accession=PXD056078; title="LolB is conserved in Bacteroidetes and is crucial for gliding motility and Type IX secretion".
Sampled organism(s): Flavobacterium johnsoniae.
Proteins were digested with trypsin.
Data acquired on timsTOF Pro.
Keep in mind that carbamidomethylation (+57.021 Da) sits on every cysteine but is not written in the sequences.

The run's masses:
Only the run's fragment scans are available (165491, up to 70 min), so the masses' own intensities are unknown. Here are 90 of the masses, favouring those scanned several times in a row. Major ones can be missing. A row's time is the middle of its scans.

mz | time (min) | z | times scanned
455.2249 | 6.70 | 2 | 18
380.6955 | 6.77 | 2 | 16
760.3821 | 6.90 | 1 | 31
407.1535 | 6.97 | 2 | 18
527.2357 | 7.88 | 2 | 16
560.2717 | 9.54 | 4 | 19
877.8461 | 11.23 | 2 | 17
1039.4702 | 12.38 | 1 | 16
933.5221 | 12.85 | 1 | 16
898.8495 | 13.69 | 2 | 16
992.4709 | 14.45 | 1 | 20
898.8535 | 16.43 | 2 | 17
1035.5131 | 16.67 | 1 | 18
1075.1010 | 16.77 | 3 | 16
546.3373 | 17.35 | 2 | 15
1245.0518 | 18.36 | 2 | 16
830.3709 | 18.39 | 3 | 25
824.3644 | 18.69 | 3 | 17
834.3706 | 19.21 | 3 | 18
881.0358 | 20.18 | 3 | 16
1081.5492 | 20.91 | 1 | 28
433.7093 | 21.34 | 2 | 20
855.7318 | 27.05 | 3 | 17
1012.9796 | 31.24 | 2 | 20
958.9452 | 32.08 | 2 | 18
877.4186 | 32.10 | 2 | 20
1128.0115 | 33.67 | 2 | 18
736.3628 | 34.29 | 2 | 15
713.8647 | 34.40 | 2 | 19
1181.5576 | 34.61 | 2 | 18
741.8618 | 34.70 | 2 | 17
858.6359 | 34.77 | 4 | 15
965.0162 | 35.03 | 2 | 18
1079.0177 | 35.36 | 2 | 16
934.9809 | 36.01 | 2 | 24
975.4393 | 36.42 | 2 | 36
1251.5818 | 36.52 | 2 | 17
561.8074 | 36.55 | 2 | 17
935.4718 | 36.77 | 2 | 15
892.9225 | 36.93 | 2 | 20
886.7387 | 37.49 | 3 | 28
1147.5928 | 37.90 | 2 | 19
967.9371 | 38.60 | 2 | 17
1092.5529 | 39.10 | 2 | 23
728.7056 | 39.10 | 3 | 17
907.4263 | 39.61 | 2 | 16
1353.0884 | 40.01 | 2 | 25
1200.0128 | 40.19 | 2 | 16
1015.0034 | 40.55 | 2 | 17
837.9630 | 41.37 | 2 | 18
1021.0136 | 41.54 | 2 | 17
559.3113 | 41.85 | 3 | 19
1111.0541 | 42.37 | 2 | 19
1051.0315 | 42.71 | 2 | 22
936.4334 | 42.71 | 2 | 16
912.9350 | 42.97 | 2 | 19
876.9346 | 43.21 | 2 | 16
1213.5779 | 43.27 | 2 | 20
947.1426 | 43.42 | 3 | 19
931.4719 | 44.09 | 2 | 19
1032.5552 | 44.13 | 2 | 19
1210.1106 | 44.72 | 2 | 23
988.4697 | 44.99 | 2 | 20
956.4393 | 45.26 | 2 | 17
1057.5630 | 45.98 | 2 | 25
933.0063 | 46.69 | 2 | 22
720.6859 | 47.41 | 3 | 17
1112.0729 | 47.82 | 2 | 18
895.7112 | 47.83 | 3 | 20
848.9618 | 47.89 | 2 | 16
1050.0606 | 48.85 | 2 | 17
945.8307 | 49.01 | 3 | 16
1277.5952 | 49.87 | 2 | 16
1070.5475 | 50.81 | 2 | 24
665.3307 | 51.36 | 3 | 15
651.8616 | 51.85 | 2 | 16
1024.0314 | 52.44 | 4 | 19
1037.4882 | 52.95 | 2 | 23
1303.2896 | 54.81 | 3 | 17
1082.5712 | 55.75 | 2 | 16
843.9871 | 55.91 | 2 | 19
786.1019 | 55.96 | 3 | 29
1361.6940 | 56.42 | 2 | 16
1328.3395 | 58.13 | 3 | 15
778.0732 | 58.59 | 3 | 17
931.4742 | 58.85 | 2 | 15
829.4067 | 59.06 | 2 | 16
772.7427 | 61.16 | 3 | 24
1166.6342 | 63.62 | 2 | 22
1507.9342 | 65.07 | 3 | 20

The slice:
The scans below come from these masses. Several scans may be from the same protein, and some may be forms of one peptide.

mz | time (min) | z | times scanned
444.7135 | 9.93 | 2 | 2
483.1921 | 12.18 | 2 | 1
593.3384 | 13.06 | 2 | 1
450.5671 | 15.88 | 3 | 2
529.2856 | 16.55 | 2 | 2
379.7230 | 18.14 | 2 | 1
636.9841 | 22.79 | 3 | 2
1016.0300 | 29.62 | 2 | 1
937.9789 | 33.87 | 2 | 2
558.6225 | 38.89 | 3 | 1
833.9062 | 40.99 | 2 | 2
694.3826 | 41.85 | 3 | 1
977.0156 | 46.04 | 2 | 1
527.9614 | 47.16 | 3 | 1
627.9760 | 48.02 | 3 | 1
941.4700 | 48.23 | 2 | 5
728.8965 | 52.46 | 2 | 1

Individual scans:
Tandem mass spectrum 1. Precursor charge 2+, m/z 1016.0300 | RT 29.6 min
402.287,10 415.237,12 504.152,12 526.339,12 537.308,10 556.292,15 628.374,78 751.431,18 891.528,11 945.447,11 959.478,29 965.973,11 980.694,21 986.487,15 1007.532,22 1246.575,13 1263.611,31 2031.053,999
Fragment ions: 402.287 is y3, 628.374 is y5, 986.487 is y8, 1263.611 is y10, 959.478 is y17²⁺, 1246.575 is y10-NH3, 751.431 is b8-NH3, 1007.532 is prec-NH3²⁺, 2031.053 is prec
Top candidate: ITNGGILVYNENDPEVKR
Match probability: 0.90

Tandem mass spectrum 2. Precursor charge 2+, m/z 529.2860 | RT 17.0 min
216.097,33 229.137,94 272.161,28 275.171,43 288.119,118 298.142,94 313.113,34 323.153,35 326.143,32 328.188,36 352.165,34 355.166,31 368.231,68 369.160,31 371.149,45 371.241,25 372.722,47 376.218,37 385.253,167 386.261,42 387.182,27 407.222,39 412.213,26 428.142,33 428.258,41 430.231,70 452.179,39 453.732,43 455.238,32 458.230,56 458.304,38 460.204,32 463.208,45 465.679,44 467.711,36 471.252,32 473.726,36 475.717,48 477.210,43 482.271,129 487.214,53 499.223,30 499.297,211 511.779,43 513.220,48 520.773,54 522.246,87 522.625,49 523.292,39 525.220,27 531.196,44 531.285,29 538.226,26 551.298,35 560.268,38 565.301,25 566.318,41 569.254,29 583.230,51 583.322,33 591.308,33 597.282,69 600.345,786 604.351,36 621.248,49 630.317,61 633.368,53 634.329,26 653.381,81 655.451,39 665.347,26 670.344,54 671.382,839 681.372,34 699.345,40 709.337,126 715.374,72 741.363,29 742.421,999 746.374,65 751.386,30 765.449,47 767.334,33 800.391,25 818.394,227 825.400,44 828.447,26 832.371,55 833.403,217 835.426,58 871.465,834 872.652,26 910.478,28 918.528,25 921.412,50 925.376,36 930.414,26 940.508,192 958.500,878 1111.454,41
Fragment ions: 385.253 is y3, 499.297 is y4, 600.345 is y5, 671.382 is y6, 742.421 is y7, 871.465 is y8, 958.500 is y9, 387.182 is b4, 458.230 is b5, 368.231 is y3-NH3, 482.271 is y4-NH3, 583.322 is y5-NH3, 653.381 is y6-H2O, 298.142 is b3-H2O, 430.231 is a5, 520.773 is prec-NH3²⁺, 216.097 is internal TN, 288.119 is internal SEA
Top candidate: VSEAATNPIR
Match probability: 0.99

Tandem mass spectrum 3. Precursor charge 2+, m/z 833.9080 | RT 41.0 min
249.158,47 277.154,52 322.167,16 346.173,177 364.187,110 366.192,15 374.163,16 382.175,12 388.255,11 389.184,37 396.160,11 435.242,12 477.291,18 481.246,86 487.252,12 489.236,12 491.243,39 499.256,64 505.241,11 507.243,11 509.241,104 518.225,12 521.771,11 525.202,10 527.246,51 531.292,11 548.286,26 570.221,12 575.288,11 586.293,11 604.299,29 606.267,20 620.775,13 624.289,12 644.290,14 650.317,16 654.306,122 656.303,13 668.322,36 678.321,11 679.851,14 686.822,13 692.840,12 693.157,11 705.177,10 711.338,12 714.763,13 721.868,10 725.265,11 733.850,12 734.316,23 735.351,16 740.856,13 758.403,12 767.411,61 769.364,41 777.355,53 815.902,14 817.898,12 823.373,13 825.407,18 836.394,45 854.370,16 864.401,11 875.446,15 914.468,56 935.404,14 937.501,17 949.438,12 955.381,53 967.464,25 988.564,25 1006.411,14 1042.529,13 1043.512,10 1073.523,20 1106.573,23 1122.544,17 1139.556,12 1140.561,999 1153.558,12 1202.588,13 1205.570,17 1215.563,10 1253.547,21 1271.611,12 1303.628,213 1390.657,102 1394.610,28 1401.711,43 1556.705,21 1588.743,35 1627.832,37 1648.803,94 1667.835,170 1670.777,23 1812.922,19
Fragment ions: 491.243 is y4, 654.306 is y5, 914.468 is y7, 1043.512 is y8, 1140.561 is y9, 1303.628 is y10, 1390.657 is y11, 777.355 is y12²⁺, 277.154 is b2, 364.187 is b3, 527.246 is b4, 1122.544 is y9-H2O, 686.822 is y11-H2O²⁺, 346.173 is b3-H2O, 509.241 is b4-H2O, 249.158 is a2, 499.256 is a4, 487.252 is internal PEFL, 650.317 is internal PEFLY
Top candidate: IYSYPEFLYEQSK
Match probability: 0.99

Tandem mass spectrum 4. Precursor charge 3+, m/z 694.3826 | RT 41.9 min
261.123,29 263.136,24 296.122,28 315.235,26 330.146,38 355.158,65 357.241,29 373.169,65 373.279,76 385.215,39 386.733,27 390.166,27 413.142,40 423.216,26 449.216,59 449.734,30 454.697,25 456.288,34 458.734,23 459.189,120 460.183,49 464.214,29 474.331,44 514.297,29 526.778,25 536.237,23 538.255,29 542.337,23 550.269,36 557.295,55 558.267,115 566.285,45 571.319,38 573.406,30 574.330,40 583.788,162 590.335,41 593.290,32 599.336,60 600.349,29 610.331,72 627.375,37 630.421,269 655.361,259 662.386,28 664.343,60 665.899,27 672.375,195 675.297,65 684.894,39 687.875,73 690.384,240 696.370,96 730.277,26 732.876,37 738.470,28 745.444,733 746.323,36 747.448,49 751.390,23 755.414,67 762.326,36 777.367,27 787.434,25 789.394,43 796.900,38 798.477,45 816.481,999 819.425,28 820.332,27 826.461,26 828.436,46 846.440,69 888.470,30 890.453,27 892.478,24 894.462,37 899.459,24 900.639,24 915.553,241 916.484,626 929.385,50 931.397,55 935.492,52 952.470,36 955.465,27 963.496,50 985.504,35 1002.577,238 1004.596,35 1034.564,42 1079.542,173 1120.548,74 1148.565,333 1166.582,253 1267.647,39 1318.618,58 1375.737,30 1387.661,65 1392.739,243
Fragment ions: 373.279 is y3, 474.331 is y4, 573.406 is y5, 630.421 is y6, 745.444 is y7, 816.481 is y8, 915.553 is y9, 1002.577 is y10, 696.370 is y13²⁺, 690.384 is b6, 787.434 is b7, 916.484 is b8, 458.734 is b8²⁺, 1079.542 is b9, 1166.582 is b10, 583.788 is b10²⁺, 798.477 is y8-H2O, 574.330 is y11-H2O²⁺, 571.319 is b5-H2O, 672.375 is b6-H2O, 385.215 is b7-H2O²⁺, 899.459 is b8-NH3, 449.734 is b8-H2O²⁺, 1148.565 is b10-H2O, 662.386 is a6, 261.123 is internal PY, 373.169 is internal SVAD, 390.166 is internal PEY, 675.297 is internal PYSTPE
Top candidate: KLPYSTPEYSVADGVTLLK
Match probability: 0.99

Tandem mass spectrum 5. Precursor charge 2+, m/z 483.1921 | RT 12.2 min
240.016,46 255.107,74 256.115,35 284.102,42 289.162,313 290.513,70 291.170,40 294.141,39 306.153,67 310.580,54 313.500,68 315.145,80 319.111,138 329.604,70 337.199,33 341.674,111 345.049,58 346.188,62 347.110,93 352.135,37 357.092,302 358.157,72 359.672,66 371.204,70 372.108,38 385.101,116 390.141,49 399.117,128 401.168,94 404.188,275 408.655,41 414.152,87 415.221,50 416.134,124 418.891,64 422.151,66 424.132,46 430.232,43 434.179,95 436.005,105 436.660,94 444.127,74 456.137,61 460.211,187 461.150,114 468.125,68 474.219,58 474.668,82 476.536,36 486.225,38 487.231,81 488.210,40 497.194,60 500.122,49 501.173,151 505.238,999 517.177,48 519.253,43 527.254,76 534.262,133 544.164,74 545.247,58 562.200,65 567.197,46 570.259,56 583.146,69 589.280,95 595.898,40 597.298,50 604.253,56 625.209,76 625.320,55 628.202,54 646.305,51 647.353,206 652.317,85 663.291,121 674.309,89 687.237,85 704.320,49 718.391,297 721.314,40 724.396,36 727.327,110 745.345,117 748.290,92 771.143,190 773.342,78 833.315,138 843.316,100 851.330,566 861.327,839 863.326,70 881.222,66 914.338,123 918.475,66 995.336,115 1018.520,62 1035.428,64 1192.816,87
Fragment ions: no ion series assigned
Top candidate: not identified

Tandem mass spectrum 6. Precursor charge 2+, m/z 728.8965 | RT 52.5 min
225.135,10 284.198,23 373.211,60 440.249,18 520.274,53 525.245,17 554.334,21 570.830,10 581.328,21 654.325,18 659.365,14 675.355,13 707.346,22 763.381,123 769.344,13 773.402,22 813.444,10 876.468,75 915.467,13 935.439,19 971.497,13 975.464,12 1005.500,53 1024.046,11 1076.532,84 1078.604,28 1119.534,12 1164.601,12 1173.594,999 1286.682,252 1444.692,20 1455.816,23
Fragment ions: 373.211 is y3, 520.274 is y4, 763.381 is y6, 876.468 is y7, 1005.500 is y8, 1076.532 is y9, 1173.594 is y10, 1286.682 is y11, 284.198 is b3, 581.328 is b6, 654.325 is internal PAELGW
Top candidate: GILPAELGWFPEK
Match probability: 0.99

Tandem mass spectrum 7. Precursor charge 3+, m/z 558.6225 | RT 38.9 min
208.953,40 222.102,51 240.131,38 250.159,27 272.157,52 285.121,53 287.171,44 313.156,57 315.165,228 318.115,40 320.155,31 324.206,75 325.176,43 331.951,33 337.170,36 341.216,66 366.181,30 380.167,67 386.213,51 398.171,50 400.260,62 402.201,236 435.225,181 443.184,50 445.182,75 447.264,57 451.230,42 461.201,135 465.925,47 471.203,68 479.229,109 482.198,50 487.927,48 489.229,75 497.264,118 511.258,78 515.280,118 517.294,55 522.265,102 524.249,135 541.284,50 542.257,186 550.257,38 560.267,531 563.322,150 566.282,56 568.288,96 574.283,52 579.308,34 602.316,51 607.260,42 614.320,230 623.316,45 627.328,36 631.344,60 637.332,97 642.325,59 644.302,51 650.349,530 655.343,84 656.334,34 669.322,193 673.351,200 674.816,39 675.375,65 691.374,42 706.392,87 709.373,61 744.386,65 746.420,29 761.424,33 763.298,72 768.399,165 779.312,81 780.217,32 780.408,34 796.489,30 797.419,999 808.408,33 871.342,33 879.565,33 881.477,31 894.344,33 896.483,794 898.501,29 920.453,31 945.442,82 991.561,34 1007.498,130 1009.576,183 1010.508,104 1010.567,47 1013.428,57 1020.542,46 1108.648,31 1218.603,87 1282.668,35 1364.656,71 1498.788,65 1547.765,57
Fragment ions: no ion series assigned
Top candidate: unidentified

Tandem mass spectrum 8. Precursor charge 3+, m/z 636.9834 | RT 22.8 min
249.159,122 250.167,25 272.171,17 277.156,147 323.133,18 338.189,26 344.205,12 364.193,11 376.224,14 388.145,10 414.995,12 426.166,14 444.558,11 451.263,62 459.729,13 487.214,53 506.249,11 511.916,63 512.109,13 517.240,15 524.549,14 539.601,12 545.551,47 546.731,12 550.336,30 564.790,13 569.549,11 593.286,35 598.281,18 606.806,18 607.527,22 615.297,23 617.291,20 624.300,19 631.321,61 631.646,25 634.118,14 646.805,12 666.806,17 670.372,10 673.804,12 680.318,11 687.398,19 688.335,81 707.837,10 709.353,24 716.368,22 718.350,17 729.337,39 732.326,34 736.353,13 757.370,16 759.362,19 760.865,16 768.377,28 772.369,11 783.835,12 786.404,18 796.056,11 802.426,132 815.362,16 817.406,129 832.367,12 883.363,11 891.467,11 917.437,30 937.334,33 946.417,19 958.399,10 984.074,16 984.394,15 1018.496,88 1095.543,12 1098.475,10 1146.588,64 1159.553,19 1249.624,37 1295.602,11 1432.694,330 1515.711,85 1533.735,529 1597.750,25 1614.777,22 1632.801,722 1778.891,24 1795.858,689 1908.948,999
Fragment ions: no ion series assigned
Top candidate: not identified

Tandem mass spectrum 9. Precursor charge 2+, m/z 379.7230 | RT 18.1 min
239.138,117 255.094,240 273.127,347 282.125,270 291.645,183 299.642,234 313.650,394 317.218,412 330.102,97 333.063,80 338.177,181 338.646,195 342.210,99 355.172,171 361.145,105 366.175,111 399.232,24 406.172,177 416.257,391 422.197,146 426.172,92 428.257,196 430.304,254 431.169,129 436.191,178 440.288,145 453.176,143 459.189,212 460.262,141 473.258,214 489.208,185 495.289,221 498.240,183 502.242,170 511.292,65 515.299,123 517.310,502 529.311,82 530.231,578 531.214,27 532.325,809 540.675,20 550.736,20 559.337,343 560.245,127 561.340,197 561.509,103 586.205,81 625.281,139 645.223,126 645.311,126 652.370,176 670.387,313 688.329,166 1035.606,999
Fragment ions: 317.218 is y3, 430.304 is y4, 559.337 is y5, 670.387 is y6-NH3
Top candidate: AQELGLK
Match probability: 0.55
Close rivals: another sequence or form (0.45)

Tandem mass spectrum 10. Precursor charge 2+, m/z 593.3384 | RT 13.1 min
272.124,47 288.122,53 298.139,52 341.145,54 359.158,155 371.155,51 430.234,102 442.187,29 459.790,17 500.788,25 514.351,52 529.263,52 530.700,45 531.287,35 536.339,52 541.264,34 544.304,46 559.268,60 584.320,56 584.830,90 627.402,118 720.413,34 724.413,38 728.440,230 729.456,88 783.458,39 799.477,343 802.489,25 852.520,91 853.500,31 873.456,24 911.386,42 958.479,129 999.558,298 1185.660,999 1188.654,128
Relative to scan 2, this peptide measures about 128.10 Da heavier. Shifted by that mass: that scan's y5 to 728.440 (y6 here), y6 to 799.477 (y7 here), y8 to 999.558 (y9 here).
Fragment ions: 728.440 is y6, 799.477 is y7, 999.558 is y9, 559.268 is b6, 298.139 is b3-H2O, 541.264 is b6-H2O, 584.320 is prec-H2O²⁺, 1185.660 is prec, 272.124 is internal EAA, 359.158 is internal SEAA
Top candidate: VSEAATNPIRK
Match probability: 0.90

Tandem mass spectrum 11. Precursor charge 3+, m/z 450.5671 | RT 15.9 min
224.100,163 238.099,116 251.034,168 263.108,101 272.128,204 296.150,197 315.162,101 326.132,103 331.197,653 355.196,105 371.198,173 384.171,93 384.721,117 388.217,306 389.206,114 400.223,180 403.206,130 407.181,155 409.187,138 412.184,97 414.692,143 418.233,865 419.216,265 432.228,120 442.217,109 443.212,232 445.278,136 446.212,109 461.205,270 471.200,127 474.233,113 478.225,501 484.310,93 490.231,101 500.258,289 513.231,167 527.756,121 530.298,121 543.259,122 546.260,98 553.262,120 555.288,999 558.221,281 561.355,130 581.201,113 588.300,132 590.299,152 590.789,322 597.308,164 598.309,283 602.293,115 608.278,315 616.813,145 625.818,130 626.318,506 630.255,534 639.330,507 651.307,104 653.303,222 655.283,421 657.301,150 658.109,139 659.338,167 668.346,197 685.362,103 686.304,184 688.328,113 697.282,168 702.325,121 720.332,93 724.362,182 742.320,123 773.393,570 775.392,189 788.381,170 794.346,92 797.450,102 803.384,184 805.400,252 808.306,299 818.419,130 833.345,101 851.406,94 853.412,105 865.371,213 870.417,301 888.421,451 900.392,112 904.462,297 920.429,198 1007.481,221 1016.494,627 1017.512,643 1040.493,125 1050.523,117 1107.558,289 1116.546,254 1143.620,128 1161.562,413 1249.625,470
Fragment ions: 331.197 is y3, 418.233 is y4, 555.288 is y5, 773.393 is y7, 888.421 is y8, 724.362 is b6, 1116.546 is b10, 602.293 is b11²⁺, 400.223 is y4-H2O, 870.417 is y8-H2O, 1161.562 is y10-H2O, 471.200 is internal DFAH
Top candidate: VAYKDFAHSPSK
Match probability: 0.99

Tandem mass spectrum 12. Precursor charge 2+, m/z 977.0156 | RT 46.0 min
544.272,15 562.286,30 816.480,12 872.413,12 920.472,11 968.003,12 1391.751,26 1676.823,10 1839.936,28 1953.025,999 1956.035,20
Fragment ions: 816.480 is y8, 1391.751 is y13, 1839.936 is y17, 920.472 is y17²⁺, 562.286 is b5, 544.272 is b5-H2O, 968.003 is prec-H2O²⁺, 1953.025 is prec
Top candidate: LPYSTPEYSVADGVTLLK
Match probability: 0.60
Close rivals: another sequence or form (0.40)

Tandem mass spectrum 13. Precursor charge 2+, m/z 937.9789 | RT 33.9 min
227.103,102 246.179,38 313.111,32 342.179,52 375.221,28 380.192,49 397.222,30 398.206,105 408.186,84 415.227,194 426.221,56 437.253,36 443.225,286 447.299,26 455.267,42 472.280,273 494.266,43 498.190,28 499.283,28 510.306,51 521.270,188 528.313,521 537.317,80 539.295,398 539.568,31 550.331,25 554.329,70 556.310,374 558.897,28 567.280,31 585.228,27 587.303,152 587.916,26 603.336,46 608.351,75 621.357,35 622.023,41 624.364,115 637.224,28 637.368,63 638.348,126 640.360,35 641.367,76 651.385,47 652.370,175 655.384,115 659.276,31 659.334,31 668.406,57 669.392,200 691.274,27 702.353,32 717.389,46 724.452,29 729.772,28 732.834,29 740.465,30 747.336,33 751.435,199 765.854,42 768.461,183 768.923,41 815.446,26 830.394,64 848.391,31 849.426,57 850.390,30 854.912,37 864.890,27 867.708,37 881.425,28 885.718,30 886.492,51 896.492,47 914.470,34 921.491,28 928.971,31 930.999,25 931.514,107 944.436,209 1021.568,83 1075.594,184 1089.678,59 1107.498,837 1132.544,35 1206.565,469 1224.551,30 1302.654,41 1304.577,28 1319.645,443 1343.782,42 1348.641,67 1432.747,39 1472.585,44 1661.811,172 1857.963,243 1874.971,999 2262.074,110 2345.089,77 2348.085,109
Against scan 1, this peptide measures about 156.10 Da lighter. Moved by the same mass, divided by the ion's charge: that scan's y3 to 246.179 (y2 here), y5 to 472.280 (y4 here), y8 to 830.394 (y7 here), y10 to 1107.498 (y9 here), y17²⁺ to 881.425 (y16²⁺ here).
Fragment ions: 246.179 is y2, 375.221 is y3, 472.280 is y4, 587.303 is y5, 830.394 is y7, 944.436 is y8, 1107.498 is y9, 1206.565 is y10, 1319.645 is y11, 1432.747 is y12, 881.425 is y16²⁺, 443.225 is b5, 556.310 is b6, 669.392 is b7, 768.461 is b8, 931.514 is b9, 651.385 is b7-H2O, 652.370 is b7-NH3, 751.435 is b8-NH3, 415.227 is a5, 528.313 is a6, 740.465 is a8, 928.971 is prec-H2O²⁺, 342.179 is internal NGGI
Top candidate: ITNGGILVYNENDPEVK
Match probability: 0.99

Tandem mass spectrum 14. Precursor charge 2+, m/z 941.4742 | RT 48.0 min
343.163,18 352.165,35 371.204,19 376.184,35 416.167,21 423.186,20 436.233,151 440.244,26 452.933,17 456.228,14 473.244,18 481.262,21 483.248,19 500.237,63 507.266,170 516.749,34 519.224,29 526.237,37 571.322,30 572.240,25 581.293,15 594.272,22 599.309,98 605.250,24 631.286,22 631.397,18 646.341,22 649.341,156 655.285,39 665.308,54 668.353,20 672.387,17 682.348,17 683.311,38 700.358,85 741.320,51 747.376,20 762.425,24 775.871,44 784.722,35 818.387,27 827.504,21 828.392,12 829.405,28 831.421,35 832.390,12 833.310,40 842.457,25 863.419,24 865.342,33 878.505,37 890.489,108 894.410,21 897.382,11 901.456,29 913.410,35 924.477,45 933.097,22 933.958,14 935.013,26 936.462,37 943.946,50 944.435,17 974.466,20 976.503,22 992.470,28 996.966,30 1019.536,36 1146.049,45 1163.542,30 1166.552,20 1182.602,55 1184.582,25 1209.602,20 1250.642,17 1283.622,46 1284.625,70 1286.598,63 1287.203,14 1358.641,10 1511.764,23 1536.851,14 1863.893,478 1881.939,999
Fragment ions: 436.233 is y3, 507.266 is y4, 649.341 is y6, 762.425 is y7, 890.489 is y8, 1019.536 is y9, 1182.602 is y10, 1283.622 is y11, 1511.764 is y13, 500.237 is b4, 599.309 is b5, 700.358 is b6, 863.419 is b7, 992.470 is b8, 747.376 is y13-H2O²⁺, 581.293 is b5-H2O, 682.348 is b6-H2O, 974.466 is b8-H2O, 1358.641 is b12-NH3, 1881.939 is prec, 1284.625 is y11 isotope
Top candidate: QLEEVTYEQIAAAFNR
Match probability: 0.99

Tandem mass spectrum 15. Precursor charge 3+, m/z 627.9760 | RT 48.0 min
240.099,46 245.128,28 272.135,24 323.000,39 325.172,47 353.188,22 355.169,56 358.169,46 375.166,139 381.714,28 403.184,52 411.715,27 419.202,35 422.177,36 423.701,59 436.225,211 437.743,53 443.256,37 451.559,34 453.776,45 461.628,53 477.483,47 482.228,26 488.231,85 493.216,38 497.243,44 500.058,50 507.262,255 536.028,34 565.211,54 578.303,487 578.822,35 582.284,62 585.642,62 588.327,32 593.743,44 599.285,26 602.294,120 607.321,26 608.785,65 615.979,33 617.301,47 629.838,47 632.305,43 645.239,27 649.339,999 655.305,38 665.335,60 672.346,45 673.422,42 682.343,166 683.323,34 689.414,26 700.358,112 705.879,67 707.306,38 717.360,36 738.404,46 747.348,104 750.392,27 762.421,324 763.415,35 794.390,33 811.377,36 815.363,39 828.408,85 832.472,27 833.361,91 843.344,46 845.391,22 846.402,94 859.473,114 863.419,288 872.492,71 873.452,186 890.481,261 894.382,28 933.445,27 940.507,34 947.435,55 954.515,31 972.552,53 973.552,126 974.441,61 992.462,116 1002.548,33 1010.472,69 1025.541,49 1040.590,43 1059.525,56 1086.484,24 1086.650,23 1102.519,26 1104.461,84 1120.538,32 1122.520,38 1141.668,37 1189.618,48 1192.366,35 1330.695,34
The same neutral mass as scan 14, in a different charge state and at about the same time. Shared peaks include that scan's b6, b7, b8, y3, y4, y6, y7 and y8.
Fragment ions: 436.225 is y3, 507.262 is y4, 578.303 is y5, 649.339 is y6, 325.172 is y6²⁺, 762.421 is y7, 381.714 is y7²⁺, 890.481 is y8, 700.358 is b6, 863.419 is b7, 992.462 is b8, 1120.538 is b9, 272.135 is y2-NH3, 419.202 is y3-NH3, 632.305 is y6-NH3, 873.452 is y8-NH3, 353.188 is b3-H2O, 482.228 is b4-H2O, 582.284 is b5-NH3, 682.343 is b6-H2O, 683.323 is b6-NH3, 845.391 is b7-H2O, 846.402 is b7-NH3, 974.441 is b8-H2O, 1102.519 is b9-H2O
Top candidate: QLEEVTYEQIAAAFNR
Match probability: 0.90

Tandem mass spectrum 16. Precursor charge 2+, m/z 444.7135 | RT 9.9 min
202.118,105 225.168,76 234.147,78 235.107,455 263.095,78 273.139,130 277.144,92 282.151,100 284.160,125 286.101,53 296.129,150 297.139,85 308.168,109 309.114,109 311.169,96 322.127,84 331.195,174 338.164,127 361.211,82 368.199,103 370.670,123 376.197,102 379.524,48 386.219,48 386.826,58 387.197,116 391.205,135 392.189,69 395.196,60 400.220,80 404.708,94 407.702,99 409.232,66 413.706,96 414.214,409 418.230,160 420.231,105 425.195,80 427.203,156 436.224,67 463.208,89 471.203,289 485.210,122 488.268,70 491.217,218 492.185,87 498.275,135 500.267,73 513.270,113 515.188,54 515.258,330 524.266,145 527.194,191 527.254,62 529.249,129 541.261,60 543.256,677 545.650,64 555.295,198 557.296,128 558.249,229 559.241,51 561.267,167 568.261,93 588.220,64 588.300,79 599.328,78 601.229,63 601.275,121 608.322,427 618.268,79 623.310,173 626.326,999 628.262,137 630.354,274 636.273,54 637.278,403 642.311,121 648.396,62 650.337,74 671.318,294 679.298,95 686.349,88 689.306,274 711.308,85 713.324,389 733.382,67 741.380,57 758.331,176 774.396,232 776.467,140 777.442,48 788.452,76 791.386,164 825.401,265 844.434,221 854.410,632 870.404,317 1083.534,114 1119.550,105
Relative to scan 11, this peptide measures about 461.27 Da lighter. Recurring here: scan 11's y3, y4 and y5.
Fragment ions: 234.147 is y2, 331.195 is y3, 418.230 is y4, 555.295 is y5, 626.326 is y6, 387.197 is y7²⁺, 471.203 is b4, 400.220 is y4-H2O, 608.322 is y6-H2O, 637.278 is b6-H2O, 235.107 is a2
Top candidate: DFAHSPSK
Match probability: 0.99

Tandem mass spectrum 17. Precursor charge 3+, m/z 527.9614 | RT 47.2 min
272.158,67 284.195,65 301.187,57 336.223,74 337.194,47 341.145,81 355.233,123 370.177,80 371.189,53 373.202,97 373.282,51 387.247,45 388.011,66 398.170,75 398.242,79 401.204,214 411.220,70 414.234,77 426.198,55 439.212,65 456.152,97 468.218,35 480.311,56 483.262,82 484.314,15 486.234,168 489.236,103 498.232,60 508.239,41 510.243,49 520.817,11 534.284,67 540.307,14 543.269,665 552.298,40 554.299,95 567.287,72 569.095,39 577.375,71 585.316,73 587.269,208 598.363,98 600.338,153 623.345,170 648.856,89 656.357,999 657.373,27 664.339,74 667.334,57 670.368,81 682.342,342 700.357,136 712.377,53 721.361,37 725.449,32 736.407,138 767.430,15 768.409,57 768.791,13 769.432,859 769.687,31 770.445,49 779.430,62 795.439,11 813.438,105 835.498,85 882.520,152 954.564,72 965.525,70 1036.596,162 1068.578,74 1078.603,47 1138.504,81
Fragment ions: 543.269 is y5, 656.357 is y6, 769.432 is y7, 882.520 is y8, 1068.578 is y10, 648.856 is y12²⁺, 401.204 is b4, 700.357 is b7, 813.438 is b8, 682.342 is b7-H2O, 795.439 is b8-H2O, 1078.603 is b11-H2O, 284.195 is internal ILG, 439.212 is internal LGMH
Top candidate: ITADIDAIILGMHAK
Match probability: 0.99

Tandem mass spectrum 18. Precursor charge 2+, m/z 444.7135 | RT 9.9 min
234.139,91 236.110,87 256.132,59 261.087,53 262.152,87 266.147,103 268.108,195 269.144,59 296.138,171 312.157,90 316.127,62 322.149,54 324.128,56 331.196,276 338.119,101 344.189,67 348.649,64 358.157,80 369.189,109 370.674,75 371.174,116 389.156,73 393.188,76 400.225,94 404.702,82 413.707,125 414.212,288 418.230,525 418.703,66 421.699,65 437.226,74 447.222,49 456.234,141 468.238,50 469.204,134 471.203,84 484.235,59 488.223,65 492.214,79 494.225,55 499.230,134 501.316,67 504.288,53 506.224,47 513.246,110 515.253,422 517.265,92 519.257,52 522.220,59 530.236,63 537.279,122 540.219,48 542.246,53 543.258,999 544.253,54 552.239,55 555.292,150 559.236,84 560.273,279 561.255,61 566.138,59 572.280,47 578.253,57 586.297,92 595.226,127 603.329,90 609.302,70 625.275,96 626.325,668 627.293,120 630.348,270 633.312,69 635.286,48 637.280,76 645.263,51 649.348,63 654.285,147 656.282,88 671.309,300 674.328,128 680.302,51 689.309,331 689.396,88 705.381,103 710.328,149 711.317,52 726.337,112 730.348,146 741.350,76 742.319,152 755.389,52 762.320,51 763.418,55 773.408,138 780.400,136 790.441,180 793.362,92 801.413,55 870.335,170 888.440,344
The same precursor as scan 16 and at about the same time. Shared peaks include scan 16's b4, y3, y4, y5 and y6.
Fragment ions: 331.196 is y3, 418.230 is y4, 555.292 is y5, 626.325 is y6, 773.408 is y7, 471.203 is b4, 742.319 is b7, 400.225 is y4-H2O, 537.279 is y5-H2O, 269.144 is y5-H2O²⁺, 609.302 is y6-NH3, 755.389 is y7-H2O, 316.127 is b3-H2O, 540.219 is b5-H2O, 637.280 is b6-H2O, 296.138 is internal AHS, 393.188 is internal AHSP
Top candidate: DFAHSPSK
Match probability: 0.99

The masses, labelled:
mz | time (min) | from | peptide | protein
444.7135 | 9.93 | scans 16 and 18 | DFAHSPSK | UDP-N-acetylmuramate: L-alanyl-gamma-D-glutamyl-meso-diaminopimelate ligase (A0A1M5LBA5)
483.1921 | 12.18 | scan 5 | no label | -
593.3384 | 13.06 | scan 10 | VSEAATNPIRK | UDP-N-acetylmuramate: L-alanyl-gamma-D-glutamyl-meso-diaminopimelate ligase (A0A1M5LBA5)
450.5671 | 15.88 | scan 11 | VAYKDFAHSPSK | UDP-N-acetylmuramate: L-alanyl-gamma-D-glutamyl-meso-diaminopimelate ligase (A0A1M5LBA5)
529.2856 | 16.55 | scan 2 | VSEAATNPIR | UDP-N-acetylmuramate: L-alanyl-gamma-D-glutamyl-meso-diaminopimelate ligase (A0A1M5LBA5)
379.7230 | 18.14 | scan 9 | AQELGLK (uncertain) | UDP-N-acetylmuramate: L-alanyl-gamma-D-glutamyl-meso-diaminopimelate ligase (A0A1M5LBA5), if the peptide is right
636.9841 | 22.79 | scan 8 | no label | -
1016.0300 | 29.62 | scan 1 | ITNGGILVYNENDPEVKR | UDP-N-acetylmuramate: L-alanyl-gamma-D-glutamyl-meso-diaminopimelate ligase (A0A1M5LBA5)
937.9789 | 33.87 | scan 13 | ITNGGILVYNENDPEVK | UDP-N-acetylmuramate: L-alanyl-gamma-D-glutamyl-meso-diaminopimelate ligase (A0A1M5LBA5)
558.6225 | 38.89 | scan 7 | no label | -
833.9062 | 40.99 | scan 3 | IYSYPEFLYEQSK | UDP-N-acetylmuramate: L-alanyl-gamma-D-glutamyl-meso-diaminopimelate ligase (A0A1M5LBA5)
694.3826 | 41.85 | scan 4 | KLPYSTPEYSVADGVTLLK | UDP-N-acetylmuramate: L-alanyl-gamma-D-glutamyl-meso-diaminopimelate ligase (A0A1M5LBA5)
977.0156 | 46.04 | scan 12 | LPYSTPEYSVADGVTLLK (uncertain) | UDP-N-acetylmuramate: L-alanyl-gamma-D-glutamyl-meso-diaminopimelate ligase (A0A1M5LBA5), if the peptide is right
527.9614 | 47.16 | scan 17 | ITADIDAIILGMHAK | UDP-N-acetylmuramate: L-alanyl-gamma-D-glutamyl-meso-diaminopimelate ligase (A0A1M5LBA5)
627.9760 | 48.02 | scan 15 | QLEEVTYEQIAAAFNR | UDP-N-acetylmuramate: L-alanyl-gamma-D-glutamyl-meso-diaminopimelate ligase (A0A1M5LBA5)
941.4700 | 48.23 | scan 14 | QLEEVTYEQIAAAFNR | UDP-N-acetylmuramate: L-alanyl-gamma-D-glutamyl-meso-diaminopimelate ligase (A0A1M5LBA5)
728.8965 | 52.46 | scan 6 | GILPAELGWFPEK | UDP-N-acetylmuramate: L-alanyl-gamma-D-glutamyl-meso-diaminopimelate ligase (A0A1M5LBA5)

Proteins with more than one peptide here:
- Scans 1, 2, 3, 4, 6, 10, 11, 13, 14, 15, 16, 17 and 18: 11 peptides of UDP-N-acetylmuramate: L-alanyl-gamma-D-glutamyl-meso-diaminopimelate ligase (SAMN05444388_103405, A0A1M5LBA5). These scans cover residues 46-73, 89-101, 212-258, 318-329 and 389-404 of its 451 residues. Scans 9 and 12 may belong here too.